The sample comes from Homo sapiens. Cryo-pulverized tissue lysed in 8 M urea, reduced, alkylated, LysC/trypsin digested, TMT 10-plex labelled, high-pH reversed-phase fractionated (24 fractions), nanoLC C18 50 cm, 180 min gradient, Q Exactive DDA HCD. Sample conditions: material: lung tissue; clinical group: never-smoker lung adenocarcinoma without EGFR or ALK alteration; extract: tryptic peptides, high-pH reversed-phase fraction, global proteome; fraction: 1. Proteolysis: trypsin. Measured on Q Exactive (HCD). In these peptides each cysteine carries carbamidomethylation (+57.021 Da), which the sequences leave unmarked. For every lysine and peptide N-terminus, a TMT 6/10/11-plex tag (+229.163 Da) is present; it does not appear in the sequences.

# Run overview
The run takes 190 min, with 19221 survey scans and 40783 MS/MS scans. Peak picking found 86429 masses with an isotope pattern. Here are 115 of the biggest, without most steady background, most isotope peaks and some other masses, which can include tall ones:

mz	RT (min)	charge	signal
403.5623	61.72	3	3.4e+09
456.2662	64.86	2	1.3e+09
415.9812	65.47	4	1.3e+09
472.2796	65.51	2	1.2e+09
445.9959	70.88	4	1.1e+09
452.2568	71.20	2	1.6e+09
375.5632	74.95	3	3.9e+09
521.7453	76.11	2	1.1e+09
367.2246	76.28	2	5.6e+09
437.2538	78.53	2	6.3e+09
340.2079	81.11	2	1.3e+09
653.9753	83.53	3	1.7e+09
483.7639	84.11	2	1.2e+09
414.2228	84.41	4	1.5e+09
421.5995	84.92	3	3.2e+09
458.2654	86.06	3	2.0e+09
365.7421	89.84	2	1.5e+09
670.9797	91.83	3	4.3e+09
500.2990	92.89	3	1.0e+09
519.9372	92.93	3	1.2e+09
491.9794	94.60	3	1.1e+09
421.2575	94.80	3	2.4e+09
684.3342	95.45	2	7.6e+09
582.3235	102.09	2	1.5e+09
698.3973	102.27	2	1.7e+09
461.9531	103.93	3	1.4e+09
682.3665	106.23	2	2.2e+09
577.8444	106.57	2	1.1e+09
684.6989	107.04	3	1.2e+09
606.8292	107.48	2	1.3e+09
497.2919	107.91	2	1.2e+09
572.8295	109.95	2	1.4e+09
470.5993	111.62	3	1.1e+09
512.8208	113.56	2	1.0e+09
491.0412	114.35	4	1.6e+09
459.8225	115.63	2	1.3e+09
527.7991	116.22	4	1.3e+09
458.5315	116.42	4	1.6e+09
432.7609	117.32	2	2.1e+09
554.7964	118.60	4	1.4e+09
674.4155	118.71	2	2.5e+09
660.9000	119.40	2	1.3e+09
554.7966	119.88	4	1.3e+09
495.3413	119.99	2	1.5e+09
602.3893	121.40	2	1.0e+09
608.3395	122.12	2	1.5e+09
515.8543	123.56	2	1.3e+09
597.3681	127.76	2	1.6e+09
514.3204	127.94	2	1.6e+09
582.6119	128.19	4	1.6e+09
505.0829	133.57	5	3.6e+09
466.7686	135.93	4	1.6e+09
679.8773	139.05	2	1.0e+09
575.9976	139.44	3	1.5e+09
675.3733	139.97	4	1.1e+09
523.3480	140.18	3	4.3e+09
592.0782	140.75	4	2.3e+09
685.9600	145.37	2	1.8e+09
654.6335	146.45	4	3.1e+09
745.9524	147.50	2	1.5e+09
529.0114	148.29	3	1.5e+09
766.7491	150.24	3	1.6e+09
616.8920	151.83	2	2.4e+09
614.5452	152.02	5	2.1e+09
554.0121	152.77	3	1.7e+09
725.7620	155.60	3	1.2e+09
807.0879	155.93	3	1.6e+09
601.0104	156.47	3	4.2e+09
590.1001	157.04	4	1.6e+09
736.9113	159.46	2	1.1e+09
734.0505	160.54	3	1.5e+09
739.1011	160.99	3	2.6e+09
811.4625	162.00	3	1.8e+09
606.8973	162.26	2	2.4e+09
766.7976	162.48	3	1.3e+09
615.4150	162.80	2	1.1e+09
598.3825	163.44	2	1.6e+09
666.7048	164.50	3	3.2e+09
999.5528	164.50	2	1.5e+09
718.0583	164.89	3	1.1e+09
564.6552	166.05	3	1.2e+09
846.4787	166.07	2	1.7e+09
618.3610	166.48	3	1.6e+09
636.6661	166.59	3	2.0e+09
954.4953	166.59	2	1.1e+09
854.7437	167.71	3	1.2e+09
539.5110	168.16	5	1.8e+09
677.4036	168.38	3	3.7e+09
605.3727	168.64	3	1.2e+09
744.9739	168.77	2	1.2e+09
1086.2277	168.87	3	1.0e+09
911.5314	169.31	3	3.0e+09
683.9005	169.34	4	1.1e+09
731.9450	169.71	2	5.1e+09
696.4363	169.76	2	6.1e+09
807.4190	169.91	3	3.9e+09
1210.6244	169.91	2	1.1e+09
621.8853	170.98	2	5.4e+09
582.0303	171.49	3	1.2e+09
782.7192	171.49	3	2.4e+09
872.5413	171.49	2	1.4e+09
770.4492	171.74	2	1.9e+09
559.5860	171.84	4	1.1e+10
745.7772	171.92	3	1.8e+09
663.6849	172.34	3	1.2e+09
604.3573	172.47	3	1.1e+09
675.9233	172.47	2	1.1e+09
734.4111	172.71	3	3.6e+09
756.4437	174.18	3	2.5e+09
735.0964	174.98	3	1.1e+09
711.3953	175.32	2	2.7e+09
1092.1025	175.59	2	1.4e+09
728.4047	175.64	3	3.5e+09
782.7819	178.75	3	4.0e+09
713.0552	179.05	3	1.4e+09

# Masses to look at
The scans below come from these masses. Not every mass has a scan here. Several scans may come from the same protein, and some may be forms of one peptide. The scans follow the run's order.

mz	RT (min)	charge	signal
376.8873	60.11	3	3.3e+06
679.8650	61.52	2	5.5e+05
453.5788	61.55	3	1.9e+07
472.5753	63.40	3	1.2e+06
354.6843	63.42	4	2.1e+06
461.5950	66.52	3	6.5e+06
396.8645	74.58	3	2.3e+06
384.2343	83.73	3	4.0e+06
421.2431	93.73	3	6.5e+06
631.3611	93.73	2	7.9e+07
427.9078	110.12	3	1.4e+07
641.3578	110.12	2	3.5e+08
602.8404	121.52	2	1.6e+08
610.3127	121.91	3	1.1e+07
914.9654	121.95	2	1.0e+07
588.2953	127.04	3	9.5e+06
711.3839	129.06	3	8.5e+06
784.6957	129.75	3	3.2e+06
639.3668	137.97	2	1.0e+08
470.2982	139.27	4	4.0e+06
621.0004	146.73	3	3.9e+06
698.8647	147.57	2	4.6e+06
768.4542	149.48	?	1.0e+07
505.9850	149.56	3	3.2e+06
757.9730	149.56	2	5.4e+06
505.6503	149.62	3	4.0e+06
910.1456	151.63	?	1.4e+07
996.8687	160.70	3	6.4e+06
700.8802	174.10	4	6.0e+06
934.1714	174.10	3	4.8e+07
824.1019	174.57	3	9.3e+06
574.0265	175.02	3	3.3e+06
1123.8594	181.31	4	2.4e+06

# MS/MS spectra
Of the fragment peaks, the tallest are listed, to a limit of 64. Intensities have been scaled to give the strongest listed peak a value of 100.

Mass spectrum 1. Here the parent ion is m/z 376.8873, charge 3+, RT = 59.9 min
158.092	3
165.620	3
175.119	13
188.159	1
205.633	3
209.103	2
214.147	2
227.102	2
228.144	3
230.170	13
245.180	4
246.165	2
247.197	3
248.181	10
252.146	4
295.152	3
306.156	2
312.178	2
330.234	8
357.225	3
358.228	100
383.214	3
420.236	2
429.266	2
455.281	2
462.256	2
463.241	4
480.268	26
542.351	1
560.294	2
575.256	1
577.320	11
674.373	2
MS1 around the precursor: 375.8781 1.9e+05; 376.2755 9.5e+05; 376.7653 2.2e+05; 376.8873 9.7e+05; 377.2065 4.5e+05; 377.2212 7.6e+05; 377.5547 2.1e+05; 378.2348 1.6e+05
ID: QPPPPAHR
How sure: high
Peak labels:
158.092,y_1-NH3+
175.119,y_1+
209.103,internal AH
230.170,intact tag
295.152,y_2-NH3+
306.156,internal PAH
312.178,y_2+
330.234,a_1+
358.228,b_1+
383.214,y_3+
455.281,b_2+
462.256,y_4-H2O+
463.241,y_4-NH3+
480.268,y_4+
560.294,y_5-NH3+
577.320,y_5+
674.373,y_6+

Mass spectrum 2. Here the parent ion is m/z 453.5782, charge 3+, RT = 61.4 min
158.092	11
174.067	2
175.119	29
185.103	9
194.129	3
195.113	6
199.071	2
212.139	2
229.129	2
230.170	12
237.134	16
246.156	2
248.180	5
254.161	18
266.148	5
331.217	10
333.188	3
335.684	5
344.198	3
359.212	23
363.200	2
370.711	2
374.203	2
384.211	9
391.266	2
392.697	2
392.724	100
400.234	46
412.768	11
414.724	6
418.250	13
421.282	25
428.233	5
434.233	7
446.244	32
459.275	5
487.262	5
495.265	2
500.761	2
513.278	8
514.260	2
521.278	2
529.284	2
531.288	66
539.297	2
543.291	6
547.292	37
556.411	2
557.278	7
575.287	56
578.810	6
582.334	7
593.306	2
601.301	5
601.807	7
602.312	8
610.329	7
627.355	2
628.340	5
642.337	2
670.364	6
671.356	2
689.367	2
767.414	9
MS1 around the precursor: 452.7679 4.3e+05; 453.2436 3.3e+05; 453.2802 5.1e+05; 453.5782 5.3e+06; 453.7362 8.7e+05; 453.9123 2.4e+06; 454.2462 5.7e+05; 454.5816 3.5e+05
ID: ESEPRPTSAR
How sure: high
Peak labels:
158.092,y_1-NH3+
175.119,y_1+
229.129,y_2-NH3+
230.170,intact tag
246.156,y_2+
254.161,internal PR
266.148,y_5++
331.217,a_1+
333.188,y_3+
335.684,y_6-NH3++
344.198,y_6++
359.212,b_1+
384.211,y_7-NH3++
392.724,y_7++
414.724,b_5++
418.250,a_2+
428.233,b_2-H2O+
434.233,y_4+
446.244,b_2+
500.761,y_9++
513.278,y_5-H2O+
514.260,y_5-NH3+
531.288,y_5+
539.297,internal PRPTS
547.292,a_3+
557.278,b_3-H2O+
575.287,b_3+
610.329,internal PRPTSA
670.364,y_6-NH3+
767.414,y_7-NH3+

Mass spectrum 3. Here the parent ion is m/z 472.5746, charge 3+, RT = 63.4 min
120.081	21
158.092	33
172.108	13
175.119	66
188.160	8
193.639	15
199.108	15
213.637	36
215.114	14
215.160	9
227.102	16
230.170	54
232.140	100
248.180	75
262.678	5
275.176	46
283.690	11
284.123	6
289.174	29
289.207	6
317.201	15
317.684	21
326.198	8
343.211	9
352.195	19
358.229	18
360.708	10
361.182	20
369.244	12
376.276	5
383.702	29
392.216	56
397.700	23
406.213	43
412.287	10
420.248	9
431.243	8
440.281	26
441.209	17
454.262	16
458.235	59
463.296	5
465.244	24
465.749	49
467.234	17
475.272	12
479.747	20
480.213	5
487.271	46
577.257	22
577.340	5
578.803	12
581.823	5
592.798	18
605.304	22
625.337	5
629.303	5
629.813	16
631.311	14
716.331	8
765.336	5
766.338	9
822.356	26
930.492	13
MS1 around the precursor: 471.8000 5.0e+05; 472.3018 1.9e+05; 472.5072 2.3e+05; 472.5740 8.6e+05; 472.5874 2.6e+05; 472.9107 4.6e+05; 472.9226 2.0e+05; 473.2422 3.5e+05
ID: RAHGCFPEGR
How sure: high
Peak labels:
120.081,imm(F)
158.092,y_1-NH3+
175.119,y_1+
193.639,b_1++
199.108,internal PE-CO
215.114,y_2-NH3+
227.102,internal PE
230.170,intact tag
232.140,y_2+
284.123,internal PEG
289.174,b_3-NH3++
317.684,b_4-NH3++
326.198,b_4++
361.182,y_3+
397.700,b_5-NH3++
406.213,b_5++
440.281,b_2-NH3+
441.209,y_4-NH3+
458.235,y_4+
479.747,b_6++
480.213,y_8++
577.340,b_3-NH3+
592.798,b_8++
605.304,y_5+
765.336,y_6+
822.356,y_7+

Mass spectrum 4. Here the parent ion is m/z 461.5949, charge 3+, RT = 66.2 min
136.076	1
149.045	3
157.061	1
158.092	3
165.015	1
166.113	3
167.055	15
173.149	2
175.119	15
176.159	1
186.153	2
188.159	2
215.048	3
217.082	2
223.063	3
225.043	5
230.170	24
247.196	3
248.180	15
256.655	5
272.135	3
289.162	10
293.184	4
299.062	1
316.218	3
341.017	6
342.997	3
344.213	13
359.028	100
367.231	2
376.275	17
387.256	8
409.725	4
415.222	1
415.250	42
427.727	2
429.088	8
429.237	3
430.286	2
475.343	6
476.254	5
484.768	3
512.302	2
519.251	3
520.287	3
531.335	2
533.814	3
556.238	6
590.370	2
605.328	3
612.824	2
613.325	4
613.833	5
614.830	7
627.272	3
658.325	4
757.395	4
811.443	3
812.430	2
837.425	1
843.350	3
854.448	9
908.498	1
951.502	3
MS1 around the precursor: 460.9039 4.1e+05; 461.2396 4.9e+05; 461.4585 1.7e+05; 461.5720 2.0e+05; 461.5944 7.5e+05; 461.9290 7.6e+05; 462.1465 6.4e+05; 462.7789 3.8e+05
ID: NAPPVRTENR
How sure: high
Peak labels:
158.092,y_1-NH3+
175.119,y_1+
230.170,intact tag
272.135,y_2-NH3+
289.162,y_2+
316.218,a_1+
344.213,b_1+
387.256,a_2+
415.250,b_2+
427.727,y_7-NH3++
476.254,y_8-NH3++
484.768,y_8++
512.302,b_3+
519.251,y_4+
520.287,y_9++
658.325,y_5-NH3+
757.395,y_6-NH3+
854.448,y_7-NH3+
951.502,y_8-NH3+

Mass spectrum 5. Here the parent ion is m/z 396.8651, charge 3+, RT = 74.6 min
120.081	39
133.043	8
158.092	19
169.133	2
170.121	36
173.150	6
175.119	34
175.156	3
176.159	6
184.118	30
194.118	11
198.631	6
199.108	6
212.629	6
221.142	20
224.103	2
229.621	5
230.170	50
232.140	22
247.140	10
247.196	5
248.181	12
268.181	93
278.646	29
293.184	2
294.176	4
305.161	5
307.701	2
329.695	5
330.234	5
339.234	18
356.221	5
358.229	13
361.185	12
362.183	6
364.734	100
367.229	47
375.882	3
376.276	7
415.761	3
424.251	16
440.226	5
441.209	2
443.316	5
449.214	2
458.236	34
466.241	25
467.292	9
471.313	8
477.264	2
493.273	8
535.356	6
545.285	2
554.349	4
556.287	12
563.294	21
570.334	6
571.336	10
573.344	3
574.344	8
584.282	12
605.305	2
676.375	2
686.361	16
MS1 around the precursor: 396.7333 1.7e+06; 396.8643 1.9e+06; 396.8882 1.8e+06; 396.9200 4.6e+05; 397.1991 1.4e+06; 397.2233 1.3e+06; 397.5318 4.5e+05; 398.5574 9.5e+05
Compared with scan 3, this peptide measures about 227.13 Da lighter. Recurring here: scan 3's y_1+, y_2+, y_3+, y_4+ and y_5+. Moved by the same mass, divided by the ion's charge: scan 3's b_4++ to 212.629 (b_2++ here).
ID: HGCFPEGR
How sure: high
Peak labels:
120.081,imm(F)
133.043,imm(C(cam))
158.092,y_1-NH3+
175.119,y_1+
184.118,b_1++
212.629,b_2++
229.621,y_4++
230.170,intact tag
232.140,y_2+
339.234,a_1+
361.185,y_3+
367.229,b_1+
424.251,b_2+
440.226,y_4-H2O+
441.209,y_4-NH3+
458.236,y_4+
556.287,a_3+
584.282,b_3+
605.305,y_5+

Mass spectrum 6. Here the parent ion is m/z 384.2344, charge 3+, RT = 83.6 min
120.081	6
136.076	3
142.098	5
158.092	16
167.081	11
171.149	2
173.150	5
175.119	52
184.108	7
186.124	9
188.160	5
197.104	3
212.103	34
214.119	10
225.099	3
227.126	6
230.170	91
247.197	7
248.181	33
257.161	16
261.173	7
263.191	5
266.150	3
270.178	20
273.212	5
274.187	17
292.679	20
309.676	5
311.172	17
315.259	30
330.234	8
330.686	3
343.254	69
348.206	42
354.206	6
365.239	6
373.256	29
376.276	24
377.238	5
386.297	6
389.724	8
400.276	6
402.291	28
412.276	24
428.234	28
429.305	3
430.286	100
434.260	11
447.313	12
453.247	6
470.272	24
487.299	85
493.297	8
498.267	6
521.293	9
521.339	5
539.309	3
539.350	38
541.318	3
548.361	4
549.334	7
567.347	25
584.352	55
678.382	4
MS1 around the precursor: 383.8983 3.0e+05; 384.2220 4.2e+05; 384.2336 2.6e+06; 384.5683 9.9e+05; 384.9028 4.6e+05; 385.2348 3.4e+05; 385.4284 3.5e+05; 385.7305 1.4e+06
ID: LSHPNVVR
How sure: high
Peak labels:
158.092,y_1-NH3+
175.119,y_1+
184.108,internal PN-CO
186.124,internal NV-CO
197.104,internal SH-CO
212.103,internal PN
214.119,internal NV
225.099,internal SH
230.170,intact tag
257.161,y_2-NH3+
274.187,y_2+
292.679,y_5++
311.172,internal PNV
315.259,a_1+
343.254,b_1+
373.256,y_3+
389.724,b_5++
402.291,a_2+
412.276,b_2-H2O+
430.286,b_2+
470.272,y_4-NH3+
487.299,y_4+
539.350,a_3+
549.334,b_3-H2O+
567.347,b_3+
584.352,y_5+

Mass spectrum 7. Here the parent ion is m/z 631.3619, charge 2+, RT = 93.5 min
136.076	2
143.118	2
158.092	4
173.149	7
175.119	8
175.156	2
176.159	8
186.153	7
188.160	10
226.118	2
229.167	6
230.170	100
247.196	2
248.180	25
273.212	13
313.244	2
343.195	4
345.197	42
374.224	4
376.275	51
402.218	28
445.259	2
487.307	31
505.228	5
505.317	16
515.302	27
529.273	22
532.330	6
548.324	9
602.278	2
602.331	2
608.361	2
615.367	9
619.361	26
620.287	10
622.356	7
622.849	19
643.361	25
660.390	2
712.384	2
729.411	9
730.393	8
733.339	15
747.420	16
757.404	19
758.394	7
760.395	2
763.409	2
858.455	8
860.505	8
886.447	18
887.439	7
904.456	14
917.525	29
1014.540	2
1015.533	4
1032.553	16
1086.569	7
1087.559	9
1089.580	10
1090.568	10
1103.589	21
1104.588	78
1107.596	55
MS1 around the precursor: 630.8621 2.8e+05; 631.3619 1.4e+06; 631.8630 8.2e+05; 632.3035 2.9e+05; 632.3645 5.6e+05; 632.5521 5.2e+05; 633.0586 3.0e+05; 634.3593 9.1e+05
ID: DGLQNEK
How sure: high
Peak labels:
230.170,intact tag
345.197,b_1+
374.224,a_2+
376.275,y_1+
402.218,b_2+
487.307,a_3+
505.317,y_2+
515.302,b_3+
602.331,y_3-NH3+
615.367,a_4+
619.361,y_3+
622.356,parent-H2O++
622.849,parent-NH3++
643.361,b_4+
729.411,y_4-H2O+
730.393,y_4-NH3+
747.420,y_4+
757.404,b_5+
858.455,a_6+
860.505,y_5+
886.447,b_6+
917.525,y_6+

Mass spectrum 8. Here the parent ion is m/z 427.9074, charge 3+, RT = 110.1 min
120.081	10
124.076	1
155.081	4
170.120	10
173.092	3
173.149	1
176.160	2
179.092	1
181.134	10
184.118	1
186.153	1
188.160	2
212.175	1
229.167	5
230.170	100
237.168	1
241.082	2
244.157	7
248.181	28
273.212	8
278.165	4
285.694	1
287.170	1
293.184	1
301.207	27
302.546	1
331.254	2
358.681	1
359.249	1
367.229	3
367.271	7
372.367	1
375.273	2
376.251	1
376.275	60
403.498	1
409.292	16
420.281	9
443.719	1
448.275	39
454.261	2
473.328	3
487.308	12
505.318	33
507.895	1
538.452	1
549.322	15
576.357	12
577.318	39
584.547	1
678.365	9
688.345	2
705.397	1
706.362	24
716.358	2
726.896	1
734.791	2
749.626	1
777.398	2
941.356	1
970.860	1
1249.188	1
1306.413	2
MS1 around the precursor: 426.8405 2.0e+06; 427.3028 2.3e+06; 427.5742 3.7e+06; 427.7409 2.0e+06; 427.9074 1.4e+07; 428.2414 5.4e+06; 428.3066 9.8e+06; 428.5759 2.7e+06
ID: AFEEAEK
How sure: high
Peak labels:
120.081,imm(F)
230.170,intact tag
244.157,y_2-H2O++
273.212,a_1+
301.207,b_1+
359.249,y_1-NH3+
376.275,y_1+
420.281,a_2+
448.275,b_2+
487.308,y_2-H2O+
505.318,y_2+
549.322,a_3+
576.357,y_3+
577.318,b_3+
678.365,a_4+
688.345,b_4-H2O+
705.397,y_4+
706.362,b_4+
777.398,b_5+

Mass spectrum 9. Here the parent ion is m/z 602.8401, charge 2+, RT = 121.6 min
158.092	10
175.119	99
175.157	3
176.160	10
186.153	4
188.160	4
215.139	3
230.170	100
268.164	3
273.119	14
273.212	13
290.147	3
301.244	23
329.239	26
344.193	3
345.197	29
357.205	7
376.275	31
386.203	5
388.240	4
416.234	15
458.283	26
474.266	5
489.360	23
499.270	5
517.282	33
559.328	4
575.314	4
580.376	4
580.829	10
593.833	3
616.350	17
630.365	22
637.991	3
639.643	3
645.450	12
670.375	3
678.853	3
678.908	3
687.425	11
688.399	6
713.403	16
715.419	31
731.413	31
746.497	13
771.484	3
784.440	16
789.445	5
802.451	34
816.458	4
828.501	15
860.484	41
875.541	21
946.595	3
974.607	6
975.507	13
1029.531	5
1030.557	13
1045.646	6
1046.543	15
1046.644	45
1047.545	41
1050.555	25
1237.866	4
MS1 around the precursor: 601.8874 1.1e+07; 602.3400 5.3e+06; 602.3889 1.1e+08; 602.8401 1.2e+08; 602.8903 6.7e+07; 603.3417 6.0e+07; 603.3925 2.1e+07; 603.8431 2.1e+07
ID: DATLTALDR
How sure: high
Peak labels:
158.092,y_1-NH3+
175.119,y_1+
215.139,internal TL
230.170,intact tag
273.119,y_2-NH3+
290.147,y_2+
345.197,b_1+
386.203,y_3-NH3+
388.240,a_2+
416.234,b_2+
474.266,y_4+
499.270,b_3-H2O+
517.282,b_3+
575.314,y_5+
593.833,parent-H2O++
630.365,b_4+
688.399,y_6+
713.403,b_5-H2O+
731.413,b_5+
784.440,b_6-H2O+
789.445,y_7+
802.451,b_6+
860.484,y_8+
1030.557,b_8+

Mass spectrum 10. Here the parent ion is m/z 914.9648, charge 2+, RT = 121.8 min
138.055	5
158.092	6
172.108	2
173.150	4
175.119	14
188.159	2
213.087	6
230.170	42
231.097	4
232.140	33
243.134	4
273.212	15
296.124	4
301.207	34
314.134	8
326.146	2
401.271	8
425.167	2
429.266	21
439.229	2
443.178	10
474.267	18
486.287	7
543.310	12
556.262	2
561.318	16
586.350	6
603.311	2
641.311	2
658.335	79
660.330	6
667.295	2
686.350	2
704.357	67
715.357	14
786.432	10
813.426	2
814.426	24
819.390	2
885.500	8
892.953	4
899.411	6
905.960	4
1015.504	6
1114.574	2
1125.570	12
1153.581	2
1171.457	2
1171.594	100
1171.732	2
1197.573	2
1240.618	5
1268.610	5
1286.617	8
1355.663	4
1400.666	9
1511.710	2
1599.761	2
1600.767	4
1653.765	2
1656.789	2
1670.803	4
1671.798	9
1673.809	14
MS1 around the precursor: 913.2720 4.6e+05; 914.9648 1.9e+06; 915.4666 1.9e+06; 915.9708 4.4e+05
ID: AQGGDGVVPDTELEGR
How sure: high
Peak labels:
158.092,y_1-NH3+
175.119,y_1+
213.087,internal PD
230.170,intact tag
231.097,internal TE
232.140,y_2+
243.134,internal EL
273.212,a_1+
296.124,internal PDT-H2O
301.207,b_1+
314.134,internal PDT
401.271,a_2+
429.266,b_2+
443.178,internal PDTE
474.267,y_4+
486.287,b_3+
543.310,b_4+
556.262,internal PDTEL
603.311,y_5+
641.311,b_5-NH3+
658.335,b_5+
686.350,y_6-H2O+
704.357,y_6+
715.357,b_6+
786.432,a_7+
814.426,b_7+
819.390,y_7+
899.411,y_8-NH3+
905.960,parent-H2O++
1015.504,y_9+
1114.574,y_10+
1125.570,b_10+
1153.581,y_11-H2O+
1171.594,y_11+
1268.610,y_12-H2O+
1286.617,y_12+
1355.663,b_12+
1400.666,y_14+
1511.710,y_15-NH3+

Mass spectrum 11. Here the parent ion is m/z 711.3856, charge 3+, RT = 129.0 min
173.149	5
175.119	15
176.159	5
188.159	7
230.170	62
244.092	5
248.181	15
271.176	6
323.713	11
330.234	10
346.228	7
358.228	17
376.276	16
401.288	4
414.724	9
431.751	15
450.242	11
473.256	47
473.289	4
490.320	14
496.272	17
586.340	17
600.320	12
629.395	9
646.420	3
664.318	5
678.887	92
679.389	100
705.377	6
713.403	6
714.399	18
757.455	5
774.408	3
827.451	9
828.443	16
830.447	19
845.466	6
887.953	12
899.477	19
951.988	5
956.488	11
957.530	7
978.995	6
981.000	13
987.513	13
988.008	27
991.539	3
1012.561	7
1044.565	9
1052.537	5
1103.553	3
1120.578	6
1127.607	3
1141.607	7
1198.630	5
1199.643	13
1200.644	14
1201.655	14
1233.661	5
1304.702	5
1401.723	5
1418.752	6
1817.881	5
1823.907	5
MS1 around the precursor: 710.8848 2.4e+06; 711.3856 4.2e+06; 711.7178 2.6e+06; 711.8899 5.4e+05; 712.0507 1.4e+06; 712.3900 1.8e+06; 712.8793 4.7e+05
ID: QDLQNALEESERNK
How sure: high
Peak labels:
230.170,intact tag
323.713,y_3++
330.234,a_1+
358.228,b_1+
376.276,y_1+
431.751,y_5++
473.256,b_2+
473.289,y_2-NH3+
490.320,y_2+
496.272,y_6++
586.340,b_3+
629.395,y_3-NH3+
646.420,y_3+
705.377,parent-H2O+++
714.399,b_4+
757.455,y_4-H2O+
828.443,b_5+
830.447,y_12++
845.466,y_5-NH3+
887.953,y_13++
899.477,b_6+
991.539,y_6+
1012.561,b_7+
1103.553,y_7-NH3+
1120.578,y_7+
1141.607,b_8+
1233.661,y_8+
1304.702,y_9+
1401.723,y_10-NH3+
1418.752,y_10+

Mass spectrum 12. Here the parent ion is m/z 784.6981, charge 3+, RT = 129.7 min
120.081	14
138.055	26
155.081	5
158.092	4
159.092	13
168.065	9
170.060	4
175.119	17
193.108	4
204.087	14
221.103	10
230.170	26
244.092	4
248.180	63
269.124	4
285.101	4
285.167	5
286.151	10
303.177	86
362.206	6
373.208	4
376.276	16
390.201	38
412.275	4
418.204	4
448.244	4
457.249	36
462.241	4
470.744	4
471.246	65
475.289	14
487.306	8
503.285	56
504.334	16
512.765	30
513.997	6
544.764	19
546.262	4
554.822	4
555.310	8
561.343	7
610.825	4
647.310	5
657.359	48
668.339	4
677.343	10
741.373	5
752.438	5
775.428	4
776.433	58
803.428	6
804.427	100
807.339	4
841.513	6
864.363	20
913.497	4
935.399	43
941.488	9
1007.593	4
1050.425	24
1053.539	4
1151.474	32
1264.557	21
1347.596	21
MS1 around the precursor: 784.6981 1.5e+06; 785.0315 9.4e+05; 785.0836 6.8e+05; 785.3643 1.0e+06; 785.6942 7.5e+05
ID: CLPGFHM(ox)LTDAGCTQDQR
How sure: high
Peak labels:
120.081,imm(F)
155.081,internal PG
158.092,y_1-NH3+
175.119,y_1+
230.170,intact tag
244.092,internal QD
285.101,internal HM(ox)
285.167,y_2-H2O+
286.151,y_2-NH3+
303.177,y_2+
362.206,a_1+
390.201,b_1+
418.204,y_3+
462.241,b_6-H2O++
471.246,b_6++
475.289,a_2+
503.285,b_2+
544.764,b_7++
546.262,y_4+
647.310,y_5+
657.359,b_4+
776.433,a_5+
804.427,b_5+
807.339,y_6+
864.363,y_7+
913.497,a_6+
935.399,y_8+
941.488,b_6+
1050.425,y_9+
1151.474,y_10+
1264.557,y_11+
1347.596,y_12-CH4SO+

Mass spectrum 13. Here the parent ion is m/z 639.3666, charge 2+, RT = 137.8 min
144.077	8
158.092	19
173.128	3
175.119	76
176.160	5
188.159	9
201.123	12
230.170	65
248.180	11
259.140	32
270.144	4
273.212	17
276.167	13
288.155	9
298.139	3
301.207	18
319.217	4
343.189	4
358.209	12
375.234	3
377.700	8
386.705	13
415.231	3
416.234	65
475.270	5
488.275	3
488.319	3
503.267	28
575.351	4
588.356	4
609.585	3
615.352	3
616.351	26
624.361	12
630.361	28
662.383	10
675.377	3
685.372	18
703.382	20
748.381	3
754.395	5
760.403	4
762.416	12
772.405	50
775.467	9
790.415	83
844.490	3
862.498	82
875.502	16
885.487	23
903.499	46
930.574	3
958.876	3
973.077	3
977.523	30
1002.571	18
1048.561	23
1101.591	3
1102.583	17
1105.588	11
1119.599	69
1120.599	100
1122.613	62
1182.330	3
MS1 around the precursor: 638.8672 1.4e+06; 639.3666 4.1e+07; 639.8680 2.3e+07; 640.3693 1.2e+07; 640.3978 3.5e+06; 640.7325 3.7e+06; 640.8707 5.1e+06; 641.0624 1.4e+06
ID: ADSLSSLVTR
How sure: high
Peak labels:
158.092,y_1-NH3+
173.128,internal SL-CO
175.119,y_1+
201.123,internal SL
230.170,intact tag
259.140,y_2-NH3+
270.144,internal SLS-H2O
273.212,a_1+
276.167,y_2+
288.155,internal SLS
301.207,b_1+
358.209,y_3-NH3+
375.234,y_3+
416.234,b_2+
475.270,a_3+
488.319,y_4+
503.267,b_3+
575.351,y_5+
588.356,a_4+
616.351,b_4+
630.361,parent-H2O++
662.383,y_6+
685.372,b_5-H2O+
703.382,b_5+
762.416,a_6+
772.405,b_6-H2O+
775.467,y_7+
790.415,b_6+
844.490,y_8-H2O+
862.498,y_8+
875.502,a_7+
885.487,b_7-H2O+
903.499,b_7+
977.523,y_9+
1002.571,b_8+

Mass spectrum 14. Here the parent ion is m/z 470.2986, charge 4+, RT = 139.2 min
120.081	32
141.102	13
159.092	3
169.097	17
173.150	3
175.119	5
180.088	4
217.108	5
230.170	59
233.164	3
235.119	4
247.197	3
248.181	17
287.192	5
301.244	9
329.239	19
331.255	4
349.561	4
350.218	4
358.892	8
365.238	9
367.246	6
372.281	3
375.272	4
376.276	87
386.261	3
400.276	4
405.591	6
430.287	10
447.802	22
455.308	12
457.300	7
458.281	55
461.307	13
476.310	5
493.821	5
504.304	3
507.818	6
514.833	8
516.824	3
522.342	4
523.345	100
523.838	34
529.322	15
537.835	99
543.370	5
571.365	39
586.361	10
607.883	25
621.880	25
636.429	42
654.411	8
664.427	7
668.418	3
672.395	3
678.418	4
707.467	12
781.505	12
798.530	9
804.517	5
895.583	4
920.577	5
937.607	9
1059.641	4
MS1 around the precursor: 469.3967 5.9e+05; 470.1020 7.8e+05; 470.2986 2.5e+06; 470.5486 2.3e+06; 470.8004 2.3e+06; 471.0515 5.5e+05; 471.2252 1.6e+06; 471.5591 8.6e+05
ID: VELPLRHPALFK
How sure: high
Peak labels:
120.081,imm(F)
141.102,internal PA-CO
169.097,internal PA
230.170,intact tag
235.119,internal HP
301.244,a_1+
329.239,b_1+
358.892,b_7+++
367.246,internal PLR
376.276,y_1+
430.287,a_2+
458.281,b_2+
504.304,internal PLRH
523.345,y_2+
529.322,b_7-NH3++
537.835,b_7++
543.370,a_3+
571.365,b_3+
586.361,b_8++
621.880,b_9++
636.429,y_3+
654.411,y_9++
668.418,b_4+
672.395,internal PLRHPA
678.418,b_10++
707.467,y_4+
781.505,b_5+
804.517,y_5+
920.577,b_6-NH3+
937.607,b_6+

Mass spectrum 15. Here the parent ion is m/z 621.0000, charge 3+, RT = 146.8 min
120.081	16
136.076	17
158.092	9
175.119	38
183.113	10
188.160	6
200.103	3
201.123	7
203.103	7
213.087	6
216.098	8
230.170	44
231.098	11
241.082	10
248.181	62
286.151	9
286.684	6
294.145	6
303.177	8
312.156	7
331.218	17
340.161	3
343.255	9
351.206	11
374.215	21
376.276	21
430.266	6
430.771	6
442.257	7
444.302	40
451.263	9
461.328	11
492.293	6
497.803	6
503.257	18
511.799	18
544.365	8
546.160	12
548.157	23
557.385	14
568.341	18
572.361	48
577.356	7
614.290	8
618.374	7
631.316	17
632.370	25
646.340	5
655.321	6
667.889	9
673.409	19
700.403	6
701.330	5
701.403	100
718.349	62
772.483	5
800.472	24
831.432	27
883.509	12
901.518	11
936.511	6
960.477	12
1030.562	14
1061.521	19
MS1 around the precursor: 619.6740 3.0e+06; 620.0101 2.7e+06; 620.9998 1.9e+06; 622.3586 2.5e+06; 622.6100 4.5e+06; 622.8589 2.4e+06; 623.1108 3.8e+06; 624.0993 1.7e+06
ID: TLQEVTQ(deam)LSQEAQR
How sure: high
Peak labels:
158.092,y_1-NH3+
175.119,y_1+
183.113,internal VT-H2O
200.103,internal AQ
201.123,internal VT
203.103,internal TQ(deam)-CO
213.087,internal TQ(deam)-H2O
216.098,internal SQ
230.170,intact tag
231.098,internal TQ(deam)
286.151,y_2-NH3+
303.177,y_2+
331.218,b_1+
374.215,y_3+
444.302,b_2+
503.257,y_4+
544.365,a_3+
572.361,b_3+
614.290,y_5-NH3+
631.316,y_5+
673.409,a_4+
701.403,b_4+
718.349,y_6+
800.472,b_5+
831.432,y_7+
883.509,b_6-H2O+
901.518,b_6+
960.477,y_8+
1030.562,b_7+
1061.521,y_9+

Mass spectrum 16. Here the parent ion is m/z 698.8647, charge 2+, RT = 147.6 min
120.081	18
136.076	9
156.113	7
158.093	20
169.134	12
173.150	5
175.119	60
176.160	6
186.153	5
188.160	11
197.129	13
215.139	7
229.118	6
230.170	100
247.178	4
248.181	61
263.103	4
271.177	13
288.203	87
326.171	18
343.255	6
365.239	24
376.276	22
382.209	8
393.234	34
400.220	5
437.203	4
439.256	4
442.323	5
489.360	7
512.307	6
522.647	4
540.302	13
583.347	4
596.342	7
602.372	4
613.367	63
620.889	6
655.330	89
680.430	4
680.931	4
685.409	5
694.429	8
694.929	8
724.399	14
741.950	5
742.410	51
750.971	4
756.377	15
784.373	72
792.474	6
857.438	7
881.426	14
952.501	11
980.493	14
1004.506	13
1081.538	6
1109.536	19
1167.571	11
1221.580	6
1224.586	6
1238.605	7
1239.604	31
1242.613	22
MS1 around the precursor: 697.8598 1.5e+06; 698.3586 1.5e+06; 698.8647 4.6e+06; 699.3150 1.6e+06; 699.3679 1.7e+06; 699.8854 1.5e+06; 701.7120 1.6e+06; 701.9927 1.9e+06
ID: YFDEPVELR
How sure: fairly high
Peak labels:
120.081,imm(F)
136.076,imm(Y)
158.093,y_1-NH3+
169.134,internal PV-CO
175.119,y_1+
197.129,internal PV
229.118,internal VE
230.170,intact tag
263.103,internal FD
271.177,y_2-NH3+
288.203,y_2+
326.171,internal EPV
365.239,a_1+
393.234,b_1+
400.220,y_3-NH3+
439.256,internal PVEL
512.307,a_2+
540.302,b_2+
596.342,y_5-NH3+
613.367,y_5+
655.330,b_3+
724.399,y_6-H2O+
742.410,y_6+
756.377,a_4+
784.373,b_4+
857.438,y_7+
881.426,b_5+
952.501,a_6+
980.493,b_6+
1004.506,y_8+
1081.538,a_7+
1109.536,b_7+

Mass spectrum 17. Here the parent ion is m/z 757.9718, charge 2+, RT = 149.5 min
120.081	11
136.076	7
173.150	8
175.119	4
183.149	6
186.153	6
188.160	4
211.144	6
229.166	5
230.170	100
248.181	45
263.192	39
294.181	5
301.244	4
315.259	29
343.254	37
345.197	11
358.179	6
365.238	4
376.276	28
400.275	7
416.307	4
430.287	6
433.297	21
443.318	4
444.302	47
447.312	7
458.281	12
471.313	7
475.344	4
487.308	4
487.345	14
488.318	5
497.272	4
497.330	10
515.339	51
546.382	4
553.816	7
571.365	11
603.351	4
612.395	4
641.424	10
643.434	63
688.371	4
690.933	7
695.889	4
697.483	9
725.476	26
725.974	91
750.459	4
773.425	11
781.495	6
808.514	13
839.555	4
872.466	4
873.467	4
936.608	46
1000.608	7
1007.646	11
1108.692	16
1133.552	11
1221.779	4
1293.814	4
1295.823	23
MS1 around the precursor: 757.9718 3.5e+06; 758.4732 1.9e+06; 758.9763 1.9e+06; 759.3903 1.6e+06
ID: ITAPLM(ox)PLGK
How sure: high
Peak labels:
230.170,intact tag
315.259,a_1+
343.254,b_1+
358.179,internal PLM(ox)
376.276,y_1+
416.307,a_2+
433.297,y_2+
444.302,b_2+
487.345,a_3+
497.330,b_3-H2O+
515.339,b_3+
546.382,y_3+
612.395,b_4+
643.434,y_4+
697.483,a_5+
725.476,b_5+
725.974,parent-CH4SO++
808.514,b_6-CH4SO+
839.555,y_6-CH4SO+
936.608,y_7-CH4SO+
1000.608,y_7+
1007.646,y_8-CH4SO+
1108.692,y_9-CH4SO+

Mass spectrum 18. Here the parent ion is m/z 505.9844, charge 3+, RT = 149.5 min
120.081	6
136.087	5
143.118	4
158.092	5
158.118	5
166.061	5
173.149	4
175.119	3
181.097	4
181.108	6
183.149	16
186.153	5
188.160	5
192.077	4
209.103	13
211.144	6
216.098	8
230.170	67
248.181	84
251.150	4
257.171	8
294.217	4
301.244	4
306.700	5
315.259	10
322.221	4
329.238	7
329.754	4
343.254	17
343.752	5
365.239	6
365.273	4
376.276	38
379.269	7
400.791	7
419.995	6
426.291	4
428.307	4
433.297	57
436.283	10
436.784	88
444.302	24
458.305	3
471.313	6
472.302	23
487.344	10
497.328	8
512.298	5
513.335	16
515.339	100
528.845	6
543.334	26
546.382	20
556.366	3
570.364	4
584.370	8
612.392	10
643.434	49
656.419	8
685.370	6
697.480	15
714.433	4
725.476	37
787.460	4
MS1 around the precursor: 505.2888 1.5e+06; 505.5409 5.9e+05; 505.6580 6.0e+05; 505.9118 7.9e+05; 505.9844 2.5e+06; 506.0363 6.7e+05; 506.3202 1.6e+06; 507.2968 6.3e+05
ID: ITAPLM(ox)PLGK selected as M+1
How sure: high
Peak labels:
183.149,internal PL-CO
211.144,internal PL
230.170,intact tag
315.259,a_1+
322.221,y_4++
343.254,b_1+
376.276,y_1+
426.291,b_2-H2O+
433.297,y_2+
444.302,b_2+
487.344,a_3+
497.328,b_3-H2O+
515.339,b_3+
546.382,y_3+
612.392,b_4+
643.434,y_4+
697.480,a_5+
725.476,b_5+

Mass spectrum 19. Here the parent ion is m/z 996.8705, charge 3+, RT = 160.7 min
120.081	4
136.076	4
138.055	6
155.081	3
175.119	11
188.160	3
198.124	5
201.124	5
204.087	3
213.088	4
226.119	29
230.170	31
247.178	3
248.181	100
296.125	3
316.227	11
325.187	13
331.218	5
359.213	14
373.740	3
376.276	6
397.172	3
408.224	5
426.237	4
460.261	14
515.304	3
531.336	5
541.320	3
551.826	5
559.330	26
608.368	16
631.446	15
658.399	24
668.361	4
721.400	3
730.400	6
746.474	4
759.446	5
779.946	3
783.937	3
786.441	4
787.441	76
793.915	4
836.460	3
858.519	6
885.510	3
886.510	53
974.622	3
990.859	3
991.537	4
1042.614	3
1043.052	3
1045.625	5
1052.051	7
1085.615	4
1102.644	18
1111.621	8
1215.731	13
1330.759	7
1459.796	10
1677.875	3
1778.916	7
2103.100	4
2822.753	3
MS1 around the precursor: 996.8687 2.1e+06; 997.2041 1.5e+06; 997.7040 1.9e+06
ID: ETVVEVPQVTW(diox)EDIGGLEDVKR
How sure: fairly high
Peak labels:
175.119,y_1+
198.124,internal PQ-CO
201.124,internal TV
226.119,internal PQ
230.170,intact tag
316.227,y_3++
325.187,internal VPQ
331.218,a_1+
359.213,b_1+
373.740,y_4++
426.237,internal PQVT
460.261,b_2+
531.336,a_3+
541.320,b_3-H2O+
551.826,y_8++
559.330,b_3+
608.368,y_9++
631.446,y_3+
658.399,b_4+
721.400,y_11-H2O++
730.400,y_11++
746.474,y_4+
759.446,a_5+
787.441,b_5+
858.519,a_6+
886.510,b_6+
990.859,parent-H2O+++
1043.052,y_16-H2O++
1045.625,y_7+
1052.051,y_16++
1085.615,y_8-NH3+
1102.644,y_8+
1111.621,b_8+
1215.731,y_9+
1330.759,y_10+
1459.796,y_11+
1677.875,y_12+
1778.916,y_13+
2103.100,y_16+

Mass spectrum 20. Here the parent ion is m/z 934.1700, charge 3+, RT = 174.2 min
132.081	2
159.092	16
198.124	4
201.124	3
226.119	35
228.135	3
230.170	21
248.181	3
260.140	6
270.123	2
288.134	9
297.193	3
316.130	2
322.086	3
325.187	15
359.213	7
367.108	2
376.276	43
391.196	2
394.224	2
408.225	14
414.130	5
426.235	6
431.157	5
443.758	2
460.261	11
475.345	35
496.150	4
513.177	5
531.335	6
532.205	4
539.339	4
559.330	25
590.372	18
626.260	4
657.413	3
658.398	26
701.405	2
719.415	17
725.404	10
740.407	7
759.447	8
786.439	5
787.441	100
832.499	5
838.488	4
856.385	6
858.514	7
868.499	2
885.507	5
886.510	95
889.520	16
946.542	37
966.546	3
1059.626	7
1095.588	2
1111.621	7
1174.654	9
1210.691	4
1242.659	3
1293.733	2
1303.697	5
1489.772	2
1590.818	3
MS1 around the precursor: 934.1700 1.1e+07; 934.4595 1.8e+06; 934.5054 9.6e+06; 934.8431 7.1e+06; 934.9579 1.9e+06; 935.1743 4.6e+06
Against scan 19, the neutral mass is about 188.10 Da lighter. Recurring here: that scan's b_1+, b_2+, b_3+, b_4+, b_5+, b_6+ and b_8+. Moved by the same mass: scan 19's y_12+ to 1489.772 (y_11+ here), y_13+ to 1590.818 (y_12+ here).
ID: ETVVEVPQVTWEDIGGLEDVK
How sure: high
Peak labels:
159.092,imm(W)
198.124,internal PQ-CO
201.124,internal TV
226.119,internal PQ
228.135,internal QV
230.170,intact tag
260.140,internal TW-CO
270.123,internal TW-H2O
288.134,internal TW
316.130,internal WE
325.187,internal VPQ
359.213,b_1+
376.276,y_1+
426.235,internal PQVT
431.157,internal WED
460.261,b_2+
475.345,y_2+
531.335,a_3+
532.205,internal TWED
559.330,b_3+
590.372,y_3+
658.398,b_4+
701.405,y_4-H2O+
719.415,y_4+
759.447,a_5+
787.441,b_5+
832.499,y_5+
858.514,a_6+
868.499,b_6-H2O+
886.510,b_6+
889.520,y_6+
946.542,y_7+
1059.626,y_8+
1111.621,b_8+
1174.654,y_9+
1210.691,b_9+
1293.733,b_10-H2O+
1303.697,y_10+
1489.772,y_11+
1590.818,y_12+

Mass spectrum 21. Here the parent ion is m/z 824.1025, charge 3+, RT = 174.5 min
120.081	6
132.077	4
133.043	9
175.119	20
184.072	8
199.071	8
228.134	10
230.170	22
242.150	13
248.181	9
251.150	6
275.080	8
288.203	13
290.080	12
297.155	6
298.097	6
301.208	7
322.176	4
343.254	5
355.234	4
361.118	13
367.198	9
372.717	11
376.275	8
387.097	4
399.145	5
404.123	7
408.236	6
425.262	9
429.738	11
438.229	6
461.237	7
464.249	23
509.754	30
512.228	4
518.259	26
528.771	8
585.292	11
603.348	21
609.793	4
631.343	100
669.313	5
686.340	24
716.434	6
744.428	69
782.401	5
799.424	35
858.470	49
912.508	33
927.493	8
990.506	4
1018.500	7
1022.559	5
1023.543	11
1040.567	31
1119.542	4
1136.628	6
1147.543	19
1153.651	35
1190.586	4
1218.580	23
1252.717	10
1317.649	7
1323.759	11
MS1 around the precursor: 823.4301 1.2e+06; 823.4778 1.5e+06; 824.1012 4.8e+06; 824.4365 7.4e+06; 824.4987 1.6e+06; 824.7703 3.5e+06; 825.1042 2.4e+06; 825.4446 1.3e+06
ID: ACGLLNCEAVLQLLTCHLR
How sure: high
Peak labels:
133.043,imm(C(cam))
175.119,y_1+
228.134,internal LN
230.170,intact tag
242.150,internal LQ
251.150,internal HL
275.080,internal NC
288.203,y_2+
290.080,internal CE
298.097,internal CH
301.208,b_1+
355.234,internal LQL
361.118,internal CEA
399.145,internal TCH
404.123,internal NCE
408.236,y_3-NH3+
425.262,y_3+
461.237,b_2+
512.228,internal LTCH
518.259,b_3+
585.292,y_4+
603.348,a_4+
631.343,b_4+
669.313,y_5-NH3+
686.340,y_5+
716.434,a_5+
744.428,b_5+
782.401,y_6-NH3+
799.424,y_6+
858.470,b_6+
912.508,y_7+
990.506,a_7+
1018.500,b_7+
1022.559,y_8-H2O+
1023.543,y_8-NH3+
1040.567,y_8+
1119.542,a_8+
1136.628,y_9-NH3+
1147.543,b_8+
1153.651,y_9+
1190.586,a_9+
1218.580,b_9+
1252.717,y_10+
1317.649,b_10+
1323.759,y_11+

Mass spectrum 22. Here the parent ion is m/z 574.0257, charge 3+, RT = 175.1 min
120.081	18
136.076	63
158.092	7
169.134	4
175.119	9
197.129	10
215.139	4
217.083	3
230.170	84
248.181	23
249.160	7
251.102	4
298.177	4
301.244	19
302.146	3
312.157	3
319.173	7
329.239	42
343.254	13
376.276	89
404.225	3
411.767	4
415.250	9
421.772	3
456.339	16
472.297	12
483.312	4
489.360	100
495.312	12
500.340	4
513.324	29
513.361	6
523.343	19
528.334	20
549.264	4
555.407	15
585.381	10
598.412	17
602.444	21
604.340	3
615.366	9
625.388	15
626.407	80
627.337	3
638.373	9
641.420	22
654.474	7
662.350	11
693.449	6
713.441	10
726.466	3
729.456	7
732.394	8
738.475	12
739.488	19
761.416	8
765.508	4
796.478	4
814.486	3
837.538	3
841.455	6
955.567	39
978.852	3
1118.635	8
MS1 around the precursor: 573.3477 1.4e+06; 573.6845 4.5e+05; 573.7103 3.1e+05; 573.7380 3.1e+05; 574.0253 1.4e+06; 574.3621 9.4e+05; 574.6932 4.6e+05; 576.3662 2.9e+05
ID: VPSLLTDYILK
How sure: high
Peak labels:
136.076,imm(Y)
197.129,internal LT-H2O
215.139,internal LT
217.083,internal TD
230.170,intact tag
298.177,internal PSL
301.244,a_1+
329.239,b_1+
376.276,y_1+
489.360,y_2+
495.312,b_3-H2O+
513.324,b_3+
598.412,a_4+
602.444,y_3+
626.407,b_4+
627.337,internal PSLLTD
739.488,b_5+
765.508,y_4+
955.567,b_7+
1118.635,b_8+

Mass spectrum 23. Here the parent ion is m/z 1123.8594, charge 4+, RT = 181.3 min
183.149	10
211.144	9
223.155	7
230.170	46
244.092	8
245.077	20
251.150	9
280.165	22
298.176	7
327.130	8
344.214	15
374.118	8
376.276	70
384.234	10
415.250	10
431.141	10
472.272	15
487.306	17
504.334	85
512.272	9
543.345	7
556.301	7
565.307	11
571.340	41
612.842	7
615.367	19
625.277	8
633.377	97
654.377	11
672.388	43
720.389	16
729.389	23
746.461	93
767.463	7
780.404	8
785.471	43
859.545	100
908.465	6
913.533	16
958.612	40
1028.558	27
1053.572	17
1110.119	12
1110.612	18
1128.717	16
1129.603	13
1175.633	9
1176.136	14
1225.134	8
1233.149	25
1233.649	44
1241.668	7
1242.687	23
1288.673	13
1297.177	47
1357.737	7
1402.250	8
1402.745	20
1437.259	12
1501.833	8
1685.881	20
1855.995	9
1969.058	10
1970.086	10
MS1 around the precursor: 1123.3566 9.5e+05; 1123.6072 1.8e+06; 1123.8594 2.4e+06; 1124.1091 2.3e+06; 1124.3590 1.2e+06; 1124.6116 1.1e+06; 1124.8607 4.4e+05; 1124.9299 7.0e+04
ID: NAGVTIQDTLNTLDGLLHLMDQPLSVDEEGLVLLEQK selected as M+2
How sure: high
Peak labels:
183.149,internal PL-CO
211.144,internal PL
223.155,internal LH-CO
230.170,intact tag
244.092,internal QD
245.077,internal DE
251.150,internal LH
280.165,internal PLS-H2O
298.176,internal PLS
344.214,b_1+
374.118,internal DEE
376.276,y_1+
415.250,b_2+
431.141,internal DEEG
472.272,b_3+
487.306,y_2-NH3+
504.334,y_2+
512.272,internal PLSVD
543.345,a_4+
571.340,b_4+
615.367,y_3-H2O+
633.377,y_3+
654.377,b_5-H2O+
672.388,b_5+
746.461,y_4+
767.463,b_6-H2O+
785.471,b_6+
859.545,y_5+
913.533,b_7+
958.612,y_6+
1028.558,b_8+
1053.572,b_18++
1110.119,b_19++
1110.612,b_19++ 13C
1128.717,y_8+
1129.603,b_9+
1175.633,b_20++
1176.136,b_20++ 13C
1233.149,b_21++
1233.649,b_21++ 13C
1242.687,b_10+
1288.673,b_22-NH3++
1297.177,b_22++
1402.250,b_24++
1402.745,b_24++ 13C
1437.259,b_25-NH3++
1501.833,y_11+
1685.881,b_14+
1855.995,b_16+

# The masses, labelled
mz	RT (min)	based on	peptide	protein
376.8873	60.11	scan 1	QPPPPAHR	IRF2BP2
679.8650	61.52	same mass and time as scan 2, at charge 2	ESEPRPTSAR	ECHDC3
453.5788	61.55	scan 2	ESEPRPTSAR	ECHDC3
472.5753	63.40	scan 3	RAHGCFPEGR	IRF2BP2
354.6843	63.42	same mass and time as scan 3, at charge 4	RAHGCFPEGR	IRF2BP2
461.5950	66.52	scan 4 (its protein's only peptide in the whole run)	NAPPVRTENR	SRSF5 (rests on one peptide)
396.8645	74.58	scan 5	HGCFPEGR	IRF2BP2
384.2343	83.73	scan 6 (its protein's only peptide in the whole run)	LSHPNVVR	EIF2AK4 (rests on one peptide)
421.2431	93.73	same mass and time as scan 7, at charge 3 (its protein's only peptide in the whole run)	DGLQNEK	HMGCL (or a close relative) (rests on one peptide)
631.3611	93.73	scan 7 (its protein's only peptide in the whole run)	DGLQNEK	HMGCL (or a close relative) (rests on one peptide)
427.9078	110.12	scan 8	AFEEAEK	VCP
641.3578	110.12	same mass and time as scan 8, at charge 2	AFEEAEK	VCP
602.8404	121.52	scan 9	DATLTALDR	HADHA
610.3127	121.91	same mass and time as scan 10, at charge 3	AQGGDGVVPDTELEGR	LAMC2
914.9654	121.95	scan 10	AQGGDGVVPDTELEGR	LAMC2
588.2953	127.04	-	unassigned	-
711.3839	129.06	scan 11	QDLQNALEESERNK	RAI14
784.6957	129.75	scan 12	CLPGFHM(ox)LTDAGCTQDQR	LAMC2
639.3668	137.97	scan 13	ADSLSSLVTR	LAMC2
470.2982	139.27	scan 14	VELPLRHPALFK	VCP
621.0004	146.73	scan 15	TLQEVTQ(deam)LSQEAQR	HADHA
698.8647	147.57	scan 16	YFDEPVELR	ARFGAP3
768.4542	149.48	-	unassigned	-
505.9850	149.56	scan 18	ITAPLM(ox)PLGK selected as M+1	LAMC2
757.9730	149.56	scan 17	ITAPLM(ox)PLGK	LAMC2
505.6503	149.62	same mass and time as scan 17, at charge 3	ITAPLM(ox)PLGK	LAMC2
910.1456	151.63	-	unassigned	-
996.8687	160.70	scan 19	ETVVEVPQVTW(diox)EDIGGLEDVKR	VCP
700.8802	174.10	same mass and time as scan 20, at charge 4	ETVVEVPQVTWEDIGGLEDVK	VCP
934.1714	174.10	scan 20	ETVVEVPQVTWEDIGGLEDVK	VCP
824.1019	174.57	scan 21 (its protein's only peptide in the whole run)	ACGLLNCEAVLQLLTCHLR	TEPSIN (rests on one peptide)
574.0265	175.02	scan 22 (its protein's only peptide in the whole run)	VPSLLTDYILK	FEZ2 (rests on one peptide)
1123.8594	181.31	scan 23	NAGVTIQDTLNTLDGLLHLMDQPLSVDEEGLVLLEQK selected as M+2	LAMC2

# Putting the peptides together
- Scans 1, 3 and 5: 3 peptides of Interferon regulatory factor 2-binding protein 2 (IRF2BP2, Q7Z5L9). These scans cover residues 61-70 and 260-267 of its 587 residues.
- Scans 8, 14, 19 and 20: 4 peptides of Transitional endoplasmic reticulum ATPase (VCP, P55072). These scans cover residues 220-231, 289-295 and 466-487 of its 806 residues.
- Scans 9 and 15: 2 peptides of Trifunctional enzyme subunit alpha, mitochondrial (HADHA, P40939). These scans cover residues 112-125 and 391-399 of its 763 residues.
- Scans 10, 12, 13, 17, 18 and 23: 5 peptides of Laminin subunit gamma-2 (LAMC2, Q13753). These scans cover residues 116-133, 296-305, 637-652, 878-887 and 1090-1126 of its 1193 residues.